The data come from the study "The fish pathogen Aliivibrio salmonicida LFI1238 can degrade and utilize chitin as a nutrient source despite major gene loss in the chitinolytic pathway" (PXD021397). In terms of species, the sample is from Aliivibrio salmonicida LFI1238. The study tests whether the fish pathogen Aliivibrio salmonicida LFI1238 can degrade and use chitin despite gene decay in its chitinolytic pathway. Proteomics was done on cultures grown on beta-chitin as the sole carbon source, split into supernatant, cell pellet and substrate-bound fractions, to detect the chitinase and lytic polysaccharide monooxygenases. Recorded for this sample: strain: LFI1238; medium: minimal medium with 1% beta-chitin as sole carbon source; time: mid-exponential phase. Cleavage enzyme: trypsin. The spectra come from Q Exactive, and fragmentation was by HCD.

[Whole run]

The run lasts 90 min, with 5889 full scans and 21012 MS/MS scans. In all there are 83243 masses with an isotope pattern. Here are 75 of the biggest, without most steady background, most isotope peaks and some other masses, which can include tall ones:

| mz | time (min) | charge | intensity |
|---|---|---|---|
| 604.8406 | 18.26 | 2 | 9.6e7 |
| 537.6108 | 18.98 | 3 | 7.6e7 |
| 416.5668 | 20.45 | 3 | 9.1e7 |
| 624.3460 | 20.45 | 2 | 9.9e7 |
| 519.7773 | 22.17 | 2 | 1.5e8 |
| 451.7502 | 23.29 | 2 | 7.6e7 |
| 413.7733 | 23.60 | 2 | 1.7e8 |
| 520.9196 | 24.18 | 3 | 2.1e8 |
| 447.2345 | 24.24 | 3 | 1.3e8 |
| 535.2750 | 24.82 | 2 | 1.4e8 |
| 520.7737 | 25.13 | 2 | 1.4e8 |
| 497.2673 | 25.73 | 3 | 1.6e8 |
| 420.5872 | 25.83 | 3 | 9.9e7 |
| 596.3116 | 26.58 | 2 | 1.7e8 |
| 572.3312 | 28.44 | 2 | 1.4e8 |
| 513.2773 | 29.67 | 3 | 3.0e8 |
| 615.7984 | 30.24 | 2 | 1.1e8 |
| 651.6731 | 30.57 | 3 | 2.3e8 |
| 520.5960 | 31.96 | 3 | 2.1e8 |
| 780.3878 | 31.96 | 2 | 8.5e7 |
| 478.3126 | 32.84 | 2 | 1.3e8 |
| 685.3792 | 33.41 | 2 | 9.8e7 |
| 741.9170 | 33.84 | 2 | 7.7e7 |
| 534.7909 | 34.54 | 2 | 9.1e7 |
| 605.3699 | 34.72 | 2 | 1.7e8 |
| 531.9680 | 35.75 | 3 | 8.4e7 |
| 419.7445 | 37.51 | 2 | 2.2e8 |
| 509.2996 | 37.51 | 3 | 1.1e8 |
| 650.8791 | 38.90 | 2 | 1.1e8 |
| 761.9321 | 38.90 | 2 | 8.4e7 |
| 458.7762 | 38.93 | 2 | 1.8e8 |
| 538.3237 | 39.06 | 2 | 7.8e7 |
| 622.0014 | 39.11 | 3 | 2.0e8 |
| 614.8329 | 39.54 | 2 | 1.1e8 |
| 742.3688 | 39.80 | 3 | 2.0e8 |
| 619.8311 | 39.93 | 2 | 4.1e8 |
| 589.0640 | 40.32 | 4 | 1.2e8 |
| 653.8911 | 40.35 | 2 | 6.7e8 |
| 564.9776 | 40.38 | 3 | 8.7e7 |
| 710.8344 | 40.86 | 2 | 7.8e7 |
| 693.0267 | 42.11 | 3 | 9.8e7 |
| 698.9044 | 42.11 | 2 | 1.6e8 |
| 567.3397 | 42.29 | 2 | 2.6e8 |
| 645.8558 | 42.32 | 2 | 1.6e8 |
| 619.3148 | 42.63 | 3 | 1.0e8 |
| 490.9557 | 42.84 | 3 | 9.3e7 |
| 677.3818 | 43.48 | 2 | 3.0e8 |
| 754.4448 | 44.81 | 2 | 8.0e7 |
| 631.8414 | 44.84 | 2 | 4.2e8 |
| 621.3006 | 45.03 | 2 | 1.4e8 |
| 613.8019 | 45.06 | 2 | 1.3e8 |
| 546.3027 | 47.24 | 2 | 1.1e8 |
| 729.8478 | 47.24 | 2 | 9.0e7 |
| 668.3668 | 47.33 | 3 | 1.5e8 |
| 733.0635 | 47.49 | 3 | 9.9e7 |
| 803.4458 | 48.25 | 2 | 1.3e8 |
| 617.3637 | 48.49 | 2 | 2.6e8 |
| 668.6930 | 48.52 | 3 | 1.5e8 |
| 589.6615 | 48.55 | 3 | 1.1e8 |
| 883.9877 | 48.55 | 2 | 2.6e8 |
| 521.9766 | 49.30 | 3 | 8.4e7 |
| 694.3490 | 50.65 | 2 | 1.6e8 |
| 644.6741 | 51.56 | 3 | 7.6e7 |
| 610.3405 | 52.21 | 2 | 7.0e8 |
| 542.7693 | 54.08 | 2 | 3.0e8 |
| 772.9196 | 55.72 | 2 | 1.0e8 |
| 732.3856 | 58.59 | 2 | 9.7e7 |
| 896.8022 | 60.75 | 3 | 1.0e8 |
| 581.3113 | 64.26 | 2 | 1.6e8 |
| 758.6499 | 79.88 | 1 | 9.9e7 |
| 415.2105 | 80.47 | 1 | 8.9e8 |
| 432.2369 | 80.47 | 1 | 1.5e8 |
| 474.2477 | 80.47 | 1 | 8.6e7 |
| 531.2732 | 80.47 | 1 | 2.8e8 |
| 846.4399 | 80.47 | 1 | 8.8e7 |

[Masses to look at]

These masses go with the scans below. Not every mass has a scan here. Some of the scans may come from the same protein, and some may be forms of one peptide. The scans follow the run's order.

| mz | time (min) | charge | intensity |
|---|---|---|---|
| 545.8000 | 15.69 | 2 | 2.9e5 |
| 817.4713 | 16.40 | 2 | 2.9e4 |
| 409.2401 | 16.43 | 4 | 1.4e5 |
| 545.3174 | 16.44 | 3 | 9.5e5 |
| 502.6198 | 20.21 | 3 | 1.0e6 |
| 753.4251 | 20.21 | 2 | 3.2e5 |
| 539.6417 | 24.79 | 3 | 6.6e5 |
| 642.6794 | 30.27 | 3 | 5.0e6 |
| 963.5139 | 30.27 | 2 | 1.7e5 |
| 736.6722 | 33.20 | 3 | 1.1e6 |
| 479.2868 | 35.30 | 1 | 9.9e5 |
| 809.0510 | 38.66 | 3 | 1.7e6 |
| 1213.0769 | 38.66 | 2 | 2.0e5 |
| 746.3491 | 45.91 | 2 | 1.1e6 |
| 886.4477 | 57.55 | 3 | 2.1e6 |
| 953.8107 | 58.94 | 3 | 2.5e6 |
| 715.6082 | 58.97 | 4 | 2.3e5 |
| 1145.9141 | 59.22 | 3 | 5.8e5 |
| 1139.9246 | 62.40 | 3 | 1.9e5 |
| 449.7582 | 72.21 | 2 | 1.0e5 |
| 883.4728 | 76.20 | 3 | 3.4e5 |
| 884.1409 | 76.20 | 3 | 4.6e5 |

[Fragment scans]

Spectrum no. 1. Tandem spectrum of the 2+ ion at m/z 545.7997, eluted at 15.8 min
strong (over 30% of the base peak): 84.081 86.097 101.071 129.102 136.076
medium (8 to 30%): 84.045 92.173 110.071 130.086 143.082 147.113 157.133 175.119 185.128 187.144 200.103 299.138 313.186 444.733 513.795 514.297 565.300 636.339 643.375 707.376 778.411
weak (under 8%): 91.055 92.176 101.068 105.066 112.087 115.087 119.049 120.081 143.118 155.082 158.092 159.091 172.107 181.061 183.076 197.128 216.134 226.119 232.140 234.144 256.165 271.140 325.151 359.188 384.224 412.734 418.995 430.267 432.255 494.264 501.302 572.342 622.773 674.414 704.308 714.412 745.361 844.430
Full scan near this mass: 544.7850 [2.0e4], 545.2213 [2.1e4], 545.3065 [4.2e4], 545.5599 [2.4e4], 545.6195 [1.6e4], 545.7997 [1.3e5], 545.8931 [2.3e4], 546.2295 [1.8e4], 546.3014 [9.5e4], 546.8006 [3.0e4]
Fragment matches: 147.11 [y1+], 234.14 [y2+], 494.26 [y4+], 565.30 [y5+], 636.34 [y6+], 707.38 [y7+], 778.41 [y8+], 185.13 [b2+], 313.19 [b3+], 384.22 [b4+], 129.10 [y1-H2O+], 130.09 [y1-NH3+], 216.13 [y2-H2O+], 430.27 [y4-CH4SO+], 501.30 [y5-CH4SO+], 572.34 [y6-CH4SO+], 643.38 [y7-CH4SO+], 714.41 [y8-CH4SO+], 444.73 [y9-H2O++], 157.13 [a2+], 271.14 [int(AQA)], 84.05 [immonium Q-NH3], 84.08 [immonium K-NH3], 86.10 [immonium L/I], 101.07 [immonium Q]
What it could be:
#1 IAQAAAAM(+15.99)LSK	99%
Source protein: Transport protein, extracellular solute-binding protein (VSAL_I0095, B6EP54)

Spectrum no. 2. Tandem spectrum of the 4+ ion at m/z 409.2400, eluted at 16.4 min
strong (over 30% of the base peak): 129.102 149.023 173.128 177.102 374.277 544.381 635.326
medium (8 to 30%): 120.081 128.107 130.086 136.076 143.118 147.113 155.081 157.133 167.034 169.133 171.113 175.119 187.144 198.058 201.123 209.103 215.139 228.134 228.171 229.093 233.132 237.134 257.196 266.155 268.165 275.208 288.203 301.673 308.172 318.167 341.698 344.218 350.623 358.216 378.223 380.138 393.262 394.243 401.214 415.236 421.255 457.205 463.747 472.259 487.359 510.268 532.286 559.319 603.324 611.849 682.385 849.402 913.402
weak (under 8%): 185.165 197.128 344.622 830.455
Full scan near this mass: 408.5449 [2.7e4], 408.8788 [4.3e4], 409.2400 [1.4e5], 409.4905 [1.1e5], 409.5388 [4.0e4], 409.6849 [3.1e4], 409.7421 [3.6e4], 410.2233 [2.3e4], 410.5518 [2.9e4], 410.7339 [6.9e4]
Fragment matches: 147.11 [y1+], 275.21 [y2+], 374.28 [y3+], 487.36 [y4+], 544.38 [y5+], 611.85 [y11++], 129.10 [y1-H2O+], 130.09 [y1-NH3+], 257.20 [y2-H2O+], 532.29 [b5-NH3+], 266.16 [b5-H2O++], 603.32 [b6-NH3+], 301.67 [b6-H2O++], 358.22 [b7-H2O++], 830.46 [b8-NH3+], 415.24 [b8-H2O++], 472.26 [b9-H2O++], 308.17 [int(VHA)], 421.26 [int(AIVH)]
What it could be:
#1 QAIVHAINNEGIVKK	99%
Source protein: Transport protein, extracellular solute-binding protein (VSAL_I0095, B6EP54)

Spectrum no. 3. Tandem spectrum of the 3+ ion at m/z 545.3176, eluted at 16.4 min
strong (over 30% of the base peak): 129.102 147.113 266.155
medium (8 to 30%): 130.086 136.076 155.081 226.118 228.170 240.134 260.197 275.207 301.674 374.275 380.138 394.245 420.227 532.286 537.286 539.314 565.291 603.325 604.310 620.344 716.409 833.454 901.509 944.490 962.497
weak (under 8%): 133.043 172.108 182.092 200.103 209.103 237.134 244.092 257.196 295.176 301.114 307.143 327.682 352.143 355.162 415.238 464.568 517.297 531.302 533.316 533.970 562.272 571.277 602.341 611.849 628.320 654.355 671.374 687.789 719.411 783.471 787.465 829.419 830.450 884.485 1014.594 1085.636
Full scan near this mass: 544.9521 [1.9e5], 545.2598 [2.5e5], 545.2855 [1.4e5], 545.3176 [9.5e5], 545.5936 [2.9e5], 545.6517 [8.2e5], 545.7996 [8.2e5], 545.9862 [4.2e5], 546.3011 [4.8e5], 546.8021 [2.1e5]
Same neutral mass as scan 2, at another charge and at about the same time. Shared peaks include that scan's y1+, y2+, y3+ and y11++.
Fragment matches: 147.11 [y1+], 275.21 [y2+], 374.28 [y3+], 787.47 [y7+], 901.51 [y8+], 1014.59 [y9+], 1085.64 [y10+], 611.85 [y11++], 200.10 [b2+], 129.10 [y1-H2O+], 130.09 [y1-NH3+], 257.20 [y2-H2O+], 884.49 [y8-NH3+], 182.09 [b2-H2O+], 295.18 [b3-H2O+], 531.30 [b5-H2O+], 532.29 [b5-NH3+], 266.16 [b5-H2O++], 602.34 [b6-H2O+], 603.33 [b6-NH3+], 301.67 [b6-H2O++], 716.41 [b7-NH3+], 830.45 [b8-NH3+], 415.24 [b8-H2O++], 944.49 [b9-NH3+], 565.29 [b11-H2O++], 172.11 [a2+], 539.31 [precursor-H2O+++], 209.10 [int(HA)], 228.17 [int(VK)], 237.13 [int(VH)], 244.09 [int(NE)], 301.11 [int(NEG)]
What it could be:
#1 QAIVHAINNEGIVKK	99%
Source protein: Transport protein, extracellular solute-binding protein (VSAL_I0095, B6EP54)

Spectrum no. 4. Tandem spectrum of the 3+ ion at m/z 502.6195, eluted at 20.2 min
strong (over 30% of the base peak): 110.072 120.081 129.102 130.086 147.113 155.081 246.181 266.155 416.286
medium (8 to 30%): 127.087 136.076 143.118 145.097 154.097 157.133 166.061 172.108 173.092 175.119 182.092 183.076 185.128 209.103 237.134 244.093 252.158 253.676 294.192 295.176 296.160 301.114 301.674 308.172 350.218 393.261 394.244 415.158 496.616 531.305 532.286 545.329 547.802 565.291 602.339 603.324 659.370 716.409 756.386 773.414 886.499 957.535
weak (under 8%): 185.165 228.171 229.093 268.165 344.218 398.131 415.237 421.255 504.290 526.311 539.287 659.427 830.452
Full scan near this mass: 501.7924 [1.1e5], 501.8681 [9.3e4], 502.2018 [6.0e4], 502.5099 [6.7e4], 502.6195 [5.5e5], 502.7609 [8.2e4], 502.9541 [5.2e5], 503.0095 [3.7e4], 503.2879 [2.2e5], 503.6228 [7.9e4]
Relative to scan 2, the neutral mass is about 128.09 Da lighter. Recurring here: scan 2's y1+. Shifted by that mass, divided by the ion's charge: that scan's y3+ to 246.18 (y2+ here), y5+ to 416.29 (y4+ here), y11++ to 547.80 (y10++ here).
Fragment matches: 147.11 [y1+], 246.18 [y2+], 416.29 [y4+], 545.33 [y5+], 659.37 [y6+], 773.41 [y7+], 886.50 [y8+], 957.54 [y9+], 547.80 [y10++], 129.10 [y1-H2O+], 130.09 [y1-NH3+], 228.17 [y2-H2O+], 756.39 [y7-NH3+], 539.29 [y10-NH3++], 182.09 [b2-H2O+], 183.08 [b2-NH3+], 295.18 [b3-H2O+], 296.16 [b3-NH3+], 394.24 [b4-H2O+], 531.31 [b5-H2O+], 532.29 [b5-NH3+], 266.16 [b5-H2O++], 602.34 [b6-H2O+], 603.32 [b6-NH3+], 301.67 [b6-H2O++], 716.41 [b7-NH3+], 830.45 [b8-NH3+], 415.24 [b8-H2O++], 565.29 [b11-H2O++], 172.11 [a2+], 496.62 [precursor-H2O+++], 157.13 [int(AI-CO)], 185.13 [int(AI)], 209.10 [int(HA)], 229.09 [int(NN)], 237.13 [int(VH)], 244.09 [int(NE)], 301.11 [int(NEG)], 308.17 [int(VHA)], 350.22 [int(IVH)], 415.16 [int(NNEG)], 421.26 [int(AIVH)], 110.07 [immonium H]
What it could be:
#1 QAIVHAINNEGIVK	99%
Source protein: Transport protein, extracellular solute-binding protein (VSAL_I0095, B6EP54)

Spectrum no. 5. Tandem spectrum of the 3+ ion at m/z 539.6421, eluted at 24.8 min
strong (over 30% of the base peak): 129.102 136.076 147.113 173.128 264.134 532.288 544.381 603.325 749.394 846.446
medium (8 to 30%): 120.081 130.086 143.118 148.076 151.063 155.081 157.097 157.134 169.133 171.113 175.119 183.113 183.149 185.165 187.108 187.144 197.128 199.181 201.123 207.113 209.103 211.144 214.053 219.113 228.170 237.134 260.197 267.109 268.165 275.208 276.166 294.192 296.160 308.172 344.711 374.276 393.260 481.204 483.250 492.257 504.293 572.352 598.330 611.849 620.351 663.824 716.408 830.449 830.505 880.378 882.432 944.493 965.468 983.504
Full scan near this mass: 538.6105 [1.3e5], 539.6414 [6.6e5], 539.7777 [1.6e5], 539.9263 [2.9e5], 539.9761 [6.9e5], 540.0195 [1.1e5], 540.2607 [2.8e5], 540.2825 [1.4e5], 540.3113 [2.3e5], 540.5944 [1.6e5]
Against scan 2, this peptide measures about 17.03 Da lighter. Shared peaks include that scan's y1+, y2+, y3+, y5+ and y11++.
Fragment matches: 147.11 [y1+], 275.21 [y2+], 374.28 [y3+], 544.38 [y5+], 611.85 [y11++], 296.16 [b3+], 532.29 [b5+], 603.33 [b6+], 716.41 [b7+], 830.45 [b8+], 944.49 [b9+], 129.10 [y1-H2O+], 130.09 [y1-NH3+], 155.08 [a2+], 268.17 [a3+], 504.29 [a5+], 308.17 [int(VHA)]
What it could be:
#1 (-17.03)-QAIVHAINNEGIVKK	99%
Source protein: Transport protein, extracellular solute-binding protein (VSAL_I0095, B6EP54)

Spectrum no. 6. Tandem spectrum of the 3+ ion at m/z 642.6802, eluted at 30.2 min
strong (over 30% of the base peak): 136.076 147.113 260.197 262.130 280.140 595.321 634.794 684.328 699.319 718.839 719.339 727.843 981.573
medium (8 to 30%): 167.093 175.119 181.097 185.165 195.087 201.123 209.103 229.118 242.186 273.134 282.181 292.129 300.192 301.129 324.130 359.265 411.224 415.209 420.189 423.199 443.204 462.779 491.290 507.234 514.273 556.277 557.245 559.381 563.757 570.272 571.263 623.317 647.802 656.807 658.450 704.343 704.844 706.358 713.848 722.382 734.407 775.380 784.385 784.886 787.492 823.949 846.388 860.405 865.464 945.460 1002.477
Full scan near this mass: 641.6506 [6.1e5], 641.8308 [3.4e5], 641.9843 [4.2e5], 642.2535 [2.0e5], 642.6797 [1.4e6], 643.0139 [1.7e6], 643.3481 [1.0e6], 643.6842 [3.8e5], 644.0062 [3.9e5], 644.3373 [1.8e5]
Fragment matches: 147.11 [y1+], 260.20 [y2+], 359.27 [y3+], 559.38 [y5+], 658.45 [y6+], 787.49 [y7+], 462.78 [y8++], 981.57 [y9+], 491.29 [y9++], 823.95 [y14++], 595.32 [y15+++], 280.14 [b3+], 443.20 [b4+], 571.26 [b5+], 699.32 [b6+], 846.39 [b7+], 945.46 [b8+], 1002.48 [b9+], 570.27 [b10++], 634.79 [b11++], 684.33 [b12++], 727.84 [b13++], 784.39 [b14++], 242.19 [y2-H2O+], 262.13 [b3-H2O+], 718.84 [b13-H2O++], 775.38 [b14-H2O++], 415.21 [a4+], 167.09 [int(GH-CO)], 195.09 [int(GH)], 201.12 [int(SL)], 209.10 [int(AH)], 229.12 [int(EV)], 273.13 [int(HY-CO)], 282.18 [int(VSL-H2O)], 292.13 [int(YQ)], 300.19 [int(VSL)], 301.13 [int(HY)], 324.13 [int(GHE)], 420.19 [int(YQQ)], 423.20 [int(VGHE)], 557.25 [int(HYQQ)], 136.08 [immonium Y], 719.34 [b13-H2O++ isotope], 784.89 [b14++ isotope]
What it could be:
#1 AAHYQQFVGHEVSLVLK	99%
Source protein: Ribosome maturation factor RimP (rimP, B6ENE0)

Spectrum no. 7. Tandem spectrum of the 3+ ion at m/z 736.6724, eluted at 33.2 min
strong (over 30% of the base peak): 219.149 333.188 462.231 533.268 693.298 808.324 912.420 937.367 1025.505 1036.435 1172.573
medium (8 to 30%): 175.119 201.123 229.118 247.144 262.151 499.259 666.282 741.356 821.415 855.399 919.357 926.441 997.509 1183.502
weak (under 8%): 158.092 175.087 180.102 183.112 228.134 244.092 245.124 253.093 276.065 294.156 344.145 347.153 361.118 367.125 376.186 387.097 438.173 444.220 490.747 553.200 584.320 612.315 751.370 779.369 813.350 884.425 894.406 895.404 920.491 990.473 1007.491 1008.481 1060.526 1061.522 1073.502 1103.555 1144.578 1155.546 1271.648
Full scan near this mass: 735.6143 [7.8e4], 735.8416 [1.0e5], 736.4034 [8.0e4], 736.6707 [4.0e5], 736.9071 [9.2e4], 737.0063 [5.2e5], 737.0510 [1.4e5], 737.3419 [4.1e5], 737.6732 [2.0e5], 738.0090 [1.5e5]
Fragment matches: 175.12 [y1+], 262.15 [y2+], 333.19 [y3+], 462.23 [y4+], 533.27 [y5+], 693.30 [y6+], 347.15 [y6++], 808.32 [y7+], 937.37 [y8+], 1036.44 [y9+], 1183.50 [y10+], 247.14 [b2+], 612.32 [b5+], 741.36 [b6+], 855.40 [b7+], 912.42 [b8+], 1025.51 [b9+], 1172.57 [b10+], 1271.65 [b11+], 158.09 [y1-NH3+], 245.12 [y2-NH3+], 444.22 [y4-H2O+], 919.36 [y8-H2O+], 894.41 [b8-H2O+], 1007.49 [b9-H2O+], 1008.48 [b9-NH3+], 1155.55 [b10-NH3+], 219.15 [a2+], 584.32 [a5+], 884.43 [a8+], 997.51 [a9+], 1144.58 [a10+], 201.12 [int(ID-CO)], 229.12 [int(ID)], 244.09 [int(EN)], 253.09 [int(DH)], 276.07 [int(DC(+57.02))], 344.15 [int(VED)], 361.12 [int(C(+57.02)AE)], 376.19 [int(FID)], 438.17 [int(HENG)], 895.40 [b8-H2O+ isotope]
What it could be:
#1 VFIDHENGIFVEDC(+57.02)AEASR	99%
Source protein: Ribosome maturation factor RimP (rimP, B6ENE0)

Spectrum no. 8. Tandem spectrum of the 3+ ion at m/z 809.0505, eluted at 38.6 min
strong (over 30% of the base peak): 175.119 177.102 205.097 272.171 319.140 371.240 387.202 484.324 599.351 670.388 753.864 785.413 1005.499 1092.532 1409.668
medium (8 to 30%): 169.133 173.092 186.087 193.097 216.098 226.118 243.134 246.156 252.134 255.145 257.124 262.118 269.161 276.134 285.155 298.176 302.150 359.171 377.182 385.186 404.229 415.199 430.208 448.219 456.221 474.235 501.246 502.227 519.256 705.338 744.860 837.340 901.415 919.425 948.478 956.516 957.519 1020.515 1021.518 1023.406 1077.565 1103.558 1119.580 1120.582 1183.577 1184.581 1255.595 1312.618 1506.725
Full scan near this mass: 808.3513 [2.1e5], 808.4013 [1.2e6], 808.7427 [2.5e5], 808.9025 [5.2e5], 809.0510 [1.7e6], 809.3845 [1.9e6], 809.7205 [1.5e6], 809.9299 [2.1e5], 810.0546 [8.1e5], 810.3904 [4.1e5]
Fragment matches: 175.12 [y1+], 272.17 [y2+], 371.24 [y3+], 484.32 [y4+], 599.35 [y5+], 670.39 [y6+], 785.41 [y7+], 948.48 [y8+], 1005.50 [y9+], 1092.53 [y10+], 1255.60 [y11+], 1312.62 [y12+], 1409.67 [y13+], 705.34 [y13++], 1506.73 [y14+], 753.86 [y14++], 205.10 [b2+], 276.13 [b3+], 377.18 [b4+], 448.22 [b5+], 519.26 [b6+], 919.43 [b10+], 255.15 [y2-NH3+], 744.86 [y14-H2O++], 359.17 [b4-H2O+], 430.21 [b5-H2O+], 501.25 [b6-H2O+], 901.42 [b10-H2O+], 177.10 [a2+], 173.09 [int(AT)], 186.09 [int(GQ)], 216.10 [int(QS)], 252.13 [int(PPG)], 257.12 [int(QQ)], 385.19 [int(AGQQ)], 415.20 [int(PPGY)], 502.23 [int(PPGYS)]
What it could be:
#1 GFATAAGQQSPPGYSGYDADLVPR	99%
Source protein: Transport protein, extracellular solute-binding protein (VSAL_I0095, B6EP54)

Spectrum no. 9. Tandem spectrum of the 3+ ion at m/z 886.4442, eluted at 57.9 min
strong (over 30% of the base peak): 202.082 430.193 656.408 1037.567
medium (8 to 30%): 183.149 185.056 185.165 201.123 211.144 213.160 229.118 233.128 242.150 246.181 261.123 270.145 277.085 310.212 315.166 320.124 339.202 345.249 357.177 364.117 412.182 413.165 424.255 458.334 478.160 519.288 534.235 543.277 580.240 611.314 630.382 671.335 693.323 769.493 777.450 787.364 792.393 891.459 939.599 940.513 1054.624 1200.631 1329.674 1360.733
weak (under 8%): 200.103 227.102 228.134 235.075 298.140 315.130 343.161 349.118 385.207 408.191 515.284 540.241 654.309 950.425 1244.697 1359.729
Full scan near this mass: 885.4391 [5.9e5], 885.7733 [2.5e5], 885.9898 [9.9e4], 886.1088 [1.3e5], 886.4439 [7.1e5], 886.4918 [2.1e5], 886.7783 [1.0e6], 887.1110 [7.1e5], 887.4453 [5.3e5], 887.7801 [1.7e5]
Fragment matches: 246.18 [y2+], 345.25 [y3+], 458.33 [y4+], 630.38 [y6+], 777.45 [y7+], 940.51 [y8+], 1037.57 [y9+], 519.29 [y9++], 1200.63 [y10+], 1329.67 [y11+], 202.08 [b2+], 315.17 [b3+], 430.19 [b4+], 543.28 [b5+], 671.34 [b6+], 185.06 [b2-NH3+], 298.14 [b3-NH3+], 412.18 [b4-H2O+], 413.17 [b4-NH3+], 654.31 [b6-NH3+], 515.28 [a5+], 183.15 [int(PI-CO)], 185.17 [int(IV-CO)], 201.12 [int(ID-CO)], 211.14 [int(PI)], 213.16 [int(IV)], 228.13 [int(NI)], 229.12 [int(ID)], 233.13 [int(YP-CO)], 235.08 [int(SM(+15.99))], 242.15 [int(IQ)], 261.12 [int(YP)], 277.09 [int(M(+15.99)E)], 310.21 [int(PIV)], 320.12 [int(FGD)], 339.20 [int(IQP)], 343.16 [int(NID)], 349.12 [int(NSM(+15.99))], 357.18 [int(DIQ)], 364.12 [int(SM(+15.99)E)], 385.21 [int(GDLV)], 408.19 [int(PYF)], 424.26 [int(PIVN)], 478.16 [int(NSM(+15.99)E)], 580.24 [int(PYFGD)], 693.32 [int(PYFGDL)]
What it could be:
#1 SNIDIQPIVNSM(+15.99)EYPYFGDLVVK	99%
Source protein: Transport protein, extracellular solute-binding protein (VSAL_I0095, B6EP54)

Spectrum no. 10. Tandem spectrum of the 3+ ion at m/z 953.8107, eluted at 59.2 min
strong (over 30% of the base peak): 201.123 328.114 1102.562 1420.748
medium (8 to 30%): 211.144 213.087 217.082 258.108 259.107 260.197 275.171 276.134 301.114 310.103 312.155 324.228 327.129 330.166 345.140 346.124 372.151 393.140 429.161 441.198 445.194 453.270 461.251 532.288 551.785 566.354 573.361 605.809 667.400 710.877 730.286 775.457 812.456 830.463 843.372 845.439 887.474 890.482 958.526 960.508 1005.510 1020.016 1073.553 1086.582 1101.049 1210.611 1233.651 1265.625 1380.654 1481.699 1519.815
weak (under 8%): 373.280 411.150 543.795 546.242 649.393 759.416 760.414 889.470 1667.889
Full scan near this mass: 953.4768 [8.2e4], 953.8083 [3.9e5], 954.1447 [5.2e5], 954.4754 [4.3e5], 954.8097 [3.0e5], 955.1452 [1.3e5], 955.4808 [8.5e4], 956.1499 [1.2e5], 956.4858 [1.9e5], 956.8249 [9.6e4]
Fragment matches: 275.17 [y3+], 461.25 [y4+], 532.29 [y5+], 759.42 [y7+], 887.47 [y8+], 1073.55 [y9+], 1210.61 [y10+], 605.81 [y10++], 1420.75 [y12+], 710.88 [y12++], 1519.82 [y13+], 760.41 [y13++], 1101.05 [y19++], 1265.63 [y22++], 201.12 [b2+], 330.17 [b3+], 445.19 [b4+], 546.24 [b5+], 312.16 [b3-H2O+], 258.11 [int(DAA)], 301.11 [int(NDA)], 328.11 [int(EDT-H2O)], 346.12 [int(EDT)], 372.15 [int(NDAA)], 393.14 [int(YND)]
What it could be:
#1 TVEDTLYNDAAFVPLHWQNLAWGAK	99%
Source protein: Transport protein, extracellular solute-binding protein (VSAL_I0095, B6EP54)

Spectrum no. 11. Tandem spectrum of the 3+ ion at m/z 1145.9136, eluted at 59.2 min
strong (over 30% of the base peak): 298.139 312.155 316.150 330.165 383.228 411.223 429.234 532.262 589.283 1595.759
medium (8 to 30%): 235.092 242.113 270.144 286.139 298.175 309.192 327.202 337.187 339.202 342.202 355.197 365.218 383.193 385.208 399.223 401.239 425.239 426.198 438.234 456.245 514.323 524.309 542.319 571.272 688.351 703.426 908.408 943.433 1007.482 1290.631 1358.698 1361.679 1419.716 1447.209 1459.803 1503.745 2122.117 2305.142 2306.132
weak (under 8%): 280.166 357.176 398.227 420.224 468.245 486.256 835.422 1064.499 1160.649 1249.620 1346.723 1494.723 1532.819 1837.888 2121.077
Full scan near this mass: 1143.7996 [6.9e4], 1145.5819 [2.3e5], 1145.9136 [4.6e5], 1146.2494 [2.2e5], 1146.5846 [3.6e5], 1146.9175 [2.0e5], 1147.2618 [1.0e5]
Fragment matches: 330.17 [b3+], 312.16 [b3-H2O+], 383.19 [b4-H2O+]
What it could be:
#1 Q(+0.98)ISAVM(+15.99)DVEDPITVAYNLEVSSPGLERPLFK selected as M+1	55%
#2 LVGYSGSATDSKVQTLSSIDLQEVPRFSSSFK selected as M+2	5%
#3 QISAVM(+15.99)DVEDPITVAYN(+0.98)LEVSSPGLERPLFK selected as M+1	5%
Source protein: Ribosome maturation factor RimP (rimP, B6ENE0), if the peptide is right

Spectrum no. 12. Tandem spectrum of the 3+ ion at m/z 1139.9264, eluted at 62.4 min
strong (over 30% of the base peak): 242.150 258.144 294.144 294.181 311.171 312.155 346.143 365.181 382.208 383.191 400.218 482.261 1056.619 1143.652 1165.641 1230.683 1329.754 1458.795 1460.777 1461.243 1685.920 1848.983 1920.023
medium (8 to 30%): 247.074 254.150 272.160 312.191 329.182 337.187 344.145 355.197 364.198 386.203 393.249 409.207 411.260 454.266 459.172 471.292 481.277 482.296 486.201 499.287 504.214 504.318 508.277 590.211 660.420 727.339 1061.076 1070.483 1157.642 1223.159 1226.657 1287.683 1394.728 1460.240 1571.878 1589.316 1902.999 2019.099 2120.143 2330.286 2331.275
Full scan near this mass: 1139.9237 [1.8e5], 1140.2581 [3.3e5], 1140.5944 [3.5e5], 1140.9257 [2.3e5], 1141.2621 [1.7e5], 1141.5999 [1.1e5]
Fragment matches: 294.18 [y2+], 504.32 [y4+], 660.42 [y5+], 1056.62 [y9+], 1143.65 [y10+], 1230.68 [y11+], 1329.75 [y12+], 1458.80 [y13+], 1571.88 [y14+], 1685.92 [y15+], 1848.98 [y16+], 1920.02 [y17+], 2019.10 [y18+], 2120.14 [y19+], 2330.29 [y21+], 1165.64 [y21++], 1223.16 [y22++], 1287.68 [y23++], 1394.73 [y25++], 1460.24 [y26++], 242.15 [b2+], 329.18 [b3+], 400.22 [b4+], 499.29 [b5+], 1903.00 [y17-NH3+], 311.17 [b3-H2O+], 312.16 [b3-NH3+], 382.21 [b4-H2O+], 383.19 [b4-NH3+], 481.28 [b5-H2O+], 482.26 [b5-NH3+], 727.34 [b7-H2O+], 1070.48 [b10-H2O+], 471.29 [a5+], 247.07 [int(MD)], 254.15 [int(ISA-H2O)], 258.14 [int(SAV)], 272.16 [int(ISA)], 312.19 [int(PIT)], 344.15 [int(DVE)], 346.14 [int(VMD)], 355.20 [int(SPGL)], 411.26 [int(PITV)], 459.17 [int(DVED)], 482.30 [int(PITVA)], 2331.28 [y21+ isotope]
What it could be:
#1 QISAVMDVEDPITVAYNLEVSSPGLERPLFK	99%
Source protein: Ribosome maturation factor RimP (rimP, B6ENE0)

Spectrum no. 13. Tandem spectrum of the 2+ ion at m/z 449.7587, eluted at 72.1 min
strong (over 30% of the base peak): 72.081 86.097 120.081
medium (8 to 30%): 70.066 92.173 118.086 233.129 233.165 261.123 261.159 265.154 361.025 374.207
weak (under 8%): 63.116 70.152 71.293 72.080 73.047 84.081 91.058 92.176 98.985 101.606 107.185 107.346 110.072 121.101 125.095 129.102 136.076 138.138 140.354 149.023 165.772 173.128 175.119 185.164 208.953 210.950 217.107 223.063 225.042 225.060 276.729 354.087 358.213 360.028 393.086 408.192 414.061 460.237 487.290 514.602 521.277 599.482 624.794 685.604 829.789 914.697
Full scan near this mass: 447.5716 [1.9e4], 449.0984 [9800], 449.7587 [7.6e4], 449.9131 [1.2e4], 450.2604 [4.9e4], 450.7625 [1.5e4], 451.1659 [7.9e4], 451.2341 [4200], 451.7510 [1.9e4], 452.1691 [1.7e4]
Fragment matches: 118.09 [y1+], 265.15 [y2+], 261.16 [b2+], 358.21 [b3+], 521.28 [b4+], 233.17 [a2+], 233.13 [int(PY-CO)], 261.12 [int(PY)], 374.21 [int(PYL)], 408.19 [int(FPY)], 70.07 [immonium P], 72.08 [immonium V], 86.10 [immonium L/I], 120.08 [immonium F], 136.08 [immonium Y]
What it could be:
#1 LFPYLFV	95%
Source protein: DUF1415 domain-containing protein (VSAL_II0293, B6EQR9)

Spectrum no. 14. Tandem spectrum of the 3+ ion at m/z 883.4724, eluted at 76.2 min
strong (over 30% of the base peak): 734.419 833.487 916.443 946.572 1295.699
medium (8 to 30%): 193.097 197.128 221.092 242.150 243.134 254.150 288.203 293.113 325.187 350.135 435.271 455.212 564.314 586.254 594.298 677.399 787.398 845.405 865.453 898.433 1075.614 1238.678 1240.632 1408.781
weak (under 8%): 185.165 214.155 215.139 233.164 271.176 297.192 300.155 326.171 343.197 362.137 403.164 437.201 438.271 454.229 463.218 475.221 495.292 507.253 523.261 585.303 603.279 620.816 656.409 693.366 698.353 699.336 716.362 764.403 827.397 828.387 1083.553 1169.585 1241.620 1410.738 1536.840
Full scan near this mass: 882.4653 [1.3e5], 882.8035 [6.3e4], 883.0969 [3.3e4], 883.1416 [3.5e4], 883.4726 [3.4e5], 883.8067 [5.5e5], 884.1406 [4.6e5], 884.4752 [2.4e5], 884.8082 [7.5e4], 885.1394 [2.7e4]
Fragment matches: 288.20 [y2+], 435.27 [y3+], 564.31 [y4+], 677.40 [y5+], 734.42 [y6+], 833.49 [y7+], 946.57 [y8+], 1075.61 [y9+], 1238.68 [y10+], 1295.70 [y11+], 1408.78 [y12+], 1536.84 [y14+], 242.15 [b2+], 343.20 [b3+], 603.28 [b5+], 716.36 [b6+], 845.41 [b7+], 916.44 [b8+], 1169.59 [b11+], 1240.63 [b12+], 1410.74 [b14+], 271.18 [y2-NH3+], 325.19 [b3-H2O+], 326.17 [b3-NH3+], 454.23 [b4-H2O+], 455.21 [b4-NH3+], 586.25 [b5-NH3+], 698.35 [b6-H2O+], 699.34 [b6-NH3+], 827.40 [b7-H2O+], 828.39 [b7-NH3+], 898.43 [b8-H2O+], 214.16 [a2+], 193.10 [int(GY-CO)], 197.13 [int(PV)], 215.14 [int(LT)], 221.09 [int(GY)], 243.13 [int(LE)], 254.15 [int(PVG)], 293.11 [int(YE)], 300.16 [int(GLE)], 350.14 [int(GYE)], 362.14 [int(TEM)], 438.27 [int(PVGAL)], 463.22 [int(LGYE)], 475.22 [int(LTEM)], 495.29 [int(PVGALG)]
What it could be:
#1 QLTEMLEAPVGALGYELVGLEFIR	99%
Source protein: Ribosome maturation factor RimP (rimP, B6ENE0)

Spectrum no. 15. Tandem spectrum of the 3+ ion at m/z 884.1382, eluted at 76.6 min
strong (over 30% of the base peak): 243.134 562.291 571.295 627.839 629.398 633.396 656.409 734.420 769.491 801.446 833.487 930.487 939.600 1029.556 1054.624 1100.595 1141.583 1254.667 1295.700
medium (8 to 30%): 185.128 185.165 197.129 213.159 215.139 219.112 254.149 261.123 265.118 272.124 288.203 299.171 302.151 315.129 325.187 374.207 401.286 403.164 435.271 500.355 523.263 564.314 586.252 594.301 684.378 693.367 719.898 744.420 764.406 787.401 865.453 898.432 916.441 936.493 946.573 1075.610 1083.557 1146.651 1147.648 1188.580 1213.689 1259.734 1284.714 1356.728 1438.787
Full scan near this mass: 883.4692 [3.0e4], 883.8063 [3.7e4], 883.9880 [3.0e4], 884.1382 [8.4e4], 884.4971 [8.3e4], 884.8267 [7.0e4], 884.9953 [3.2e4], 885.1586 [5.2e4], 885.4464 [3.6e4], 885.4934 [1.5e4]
Fragment matches: 288.20 [y2+], 435.27 [y3+], 564.31 [y4+], 734.42 [y6+], 833.49 [y7+], 946.57 [y8+], 1075.61 [y9+], 1295.70 [y11+], 916.44 [b8+], 325.19 [b3-H2O+], 586.25 [b5-NH3+], 898.43 [b8-H2O+]
What it could be:
#1 QLTEMLEAPVGALGYELVGLEFIR selected as M+2	90%
Source protein: Ribosome maturation factor RimP (rimP, B6ENE0)

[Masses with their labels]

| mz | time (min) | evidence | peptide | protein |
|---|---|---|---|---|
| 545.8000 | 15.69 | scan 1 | IAQAAAAM(+15.99)LSK | Transport protein, extracellular solute-binding protein (B6EP54) |
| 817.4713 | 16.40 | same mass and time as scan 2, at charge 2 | QAIVHAINNEGIVKK | Transport protein, extracellular solute-binding protein (B6EP54) |
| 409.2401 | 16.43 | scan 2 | QAIVHAINNEGIVKK | Transport protein, extracellular solute-binding protein (B6EP54) |
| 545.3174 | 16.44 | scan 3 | QAIVHAINNEGIVKK | Transport protein, extracellular solute-binding protein (B6EP54) |
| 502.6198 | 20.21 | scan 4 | QAIVHAINNEGIVK | Transport protein, extracellular solute-binding protein (B6EP54) |
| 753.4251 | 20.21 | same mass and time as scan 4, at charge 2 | QAIVHAINNEGIVK | Transport protein, extracellular solute-binding protein (B6EP54) |
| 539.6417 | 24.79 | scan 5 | (-17.03)-QAIVHAINNEGIVKK | Transport protein, extracellular solute-binding protein (B6EP54) |
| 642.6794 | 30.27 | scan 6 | AAHYQQFVGHEVSLVLK | rimP |
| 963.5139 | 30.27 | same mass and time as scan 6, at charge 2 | AAHYQQFVGHEVSLVLK | rimP |
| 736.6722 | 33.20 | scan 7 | VFIDHENGIFVEDC(+57.02)AEASR | rimP |
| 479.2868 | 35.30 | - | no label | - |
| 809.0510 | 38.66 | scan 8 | GFATAAGQQSPPGYSGYDADLVPR | Transport protein, extracellular solute-binding protein (B6EP54) |
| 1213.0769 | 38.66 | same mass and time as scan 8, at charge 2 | GFATAAGQQSPPGYSGYDADLVPR | Transport protein, extracellular solute-binding protein (B6EP54) |
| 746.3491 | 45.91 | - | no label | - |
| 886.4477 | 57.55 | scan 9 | SNIDIQPIVNSM(+15.99)EYPYFGDLVVK | Transport protein, extracellular solute-binding protein (B6EP54) |
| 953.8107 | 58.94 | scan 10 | TVEDTLYNDAAFVPLHWQNLAWGAK | Transport protein, extracellular solute-binding protein (B6EP54) |
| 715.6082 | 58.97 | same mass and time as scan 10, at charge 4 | TVEDTLYNDAAFVPLHWQNLAWGAK | Transport protein, extracellular solute-binding protein (B6EP54) |
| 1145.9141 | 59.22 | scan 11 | Q(+0.98)ISAVM(+15.99)DVEDPITVAYNLEVSSPGLERPLFK selected as M+1 (uncertain) | rimP, if the peptide is right |
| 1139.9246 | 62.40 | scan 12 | QISAVMDVEDPITVAYNLEVSSPGLERPLFK | rimP |
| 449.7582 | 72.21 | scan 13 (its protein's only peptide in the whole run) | LFPYLFV | DUF1415 domain-containing protein (B6EQR9) (rests on one peptide) |
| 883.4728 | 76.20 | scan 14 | QLTEMLEAPVGALGYELVGLEFIR | rimP |
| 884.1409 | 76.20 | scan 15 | QLTEMLEAPVGALGYELVGLEFIR selected as M+2 | rimP |

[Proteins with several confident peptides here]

- Scans 1, 2, 3, 4, 5, 8, 9 and 10: 6 peptides of Transport protein, extracellular solute-binding protein (VSAL_I0095, B6EP54). These scans cover residues 293-307, 311-334, 370-380 and 470-517 of its 517 residues.
- Scans 6, 7, 12, 14 and 15: 4 peptides of Ribosome maturation factor RimP (rimP, B6ENE0). These scans cover residues 7-30 and 39-105 of its 151 residues. Scan 11 may belong here too.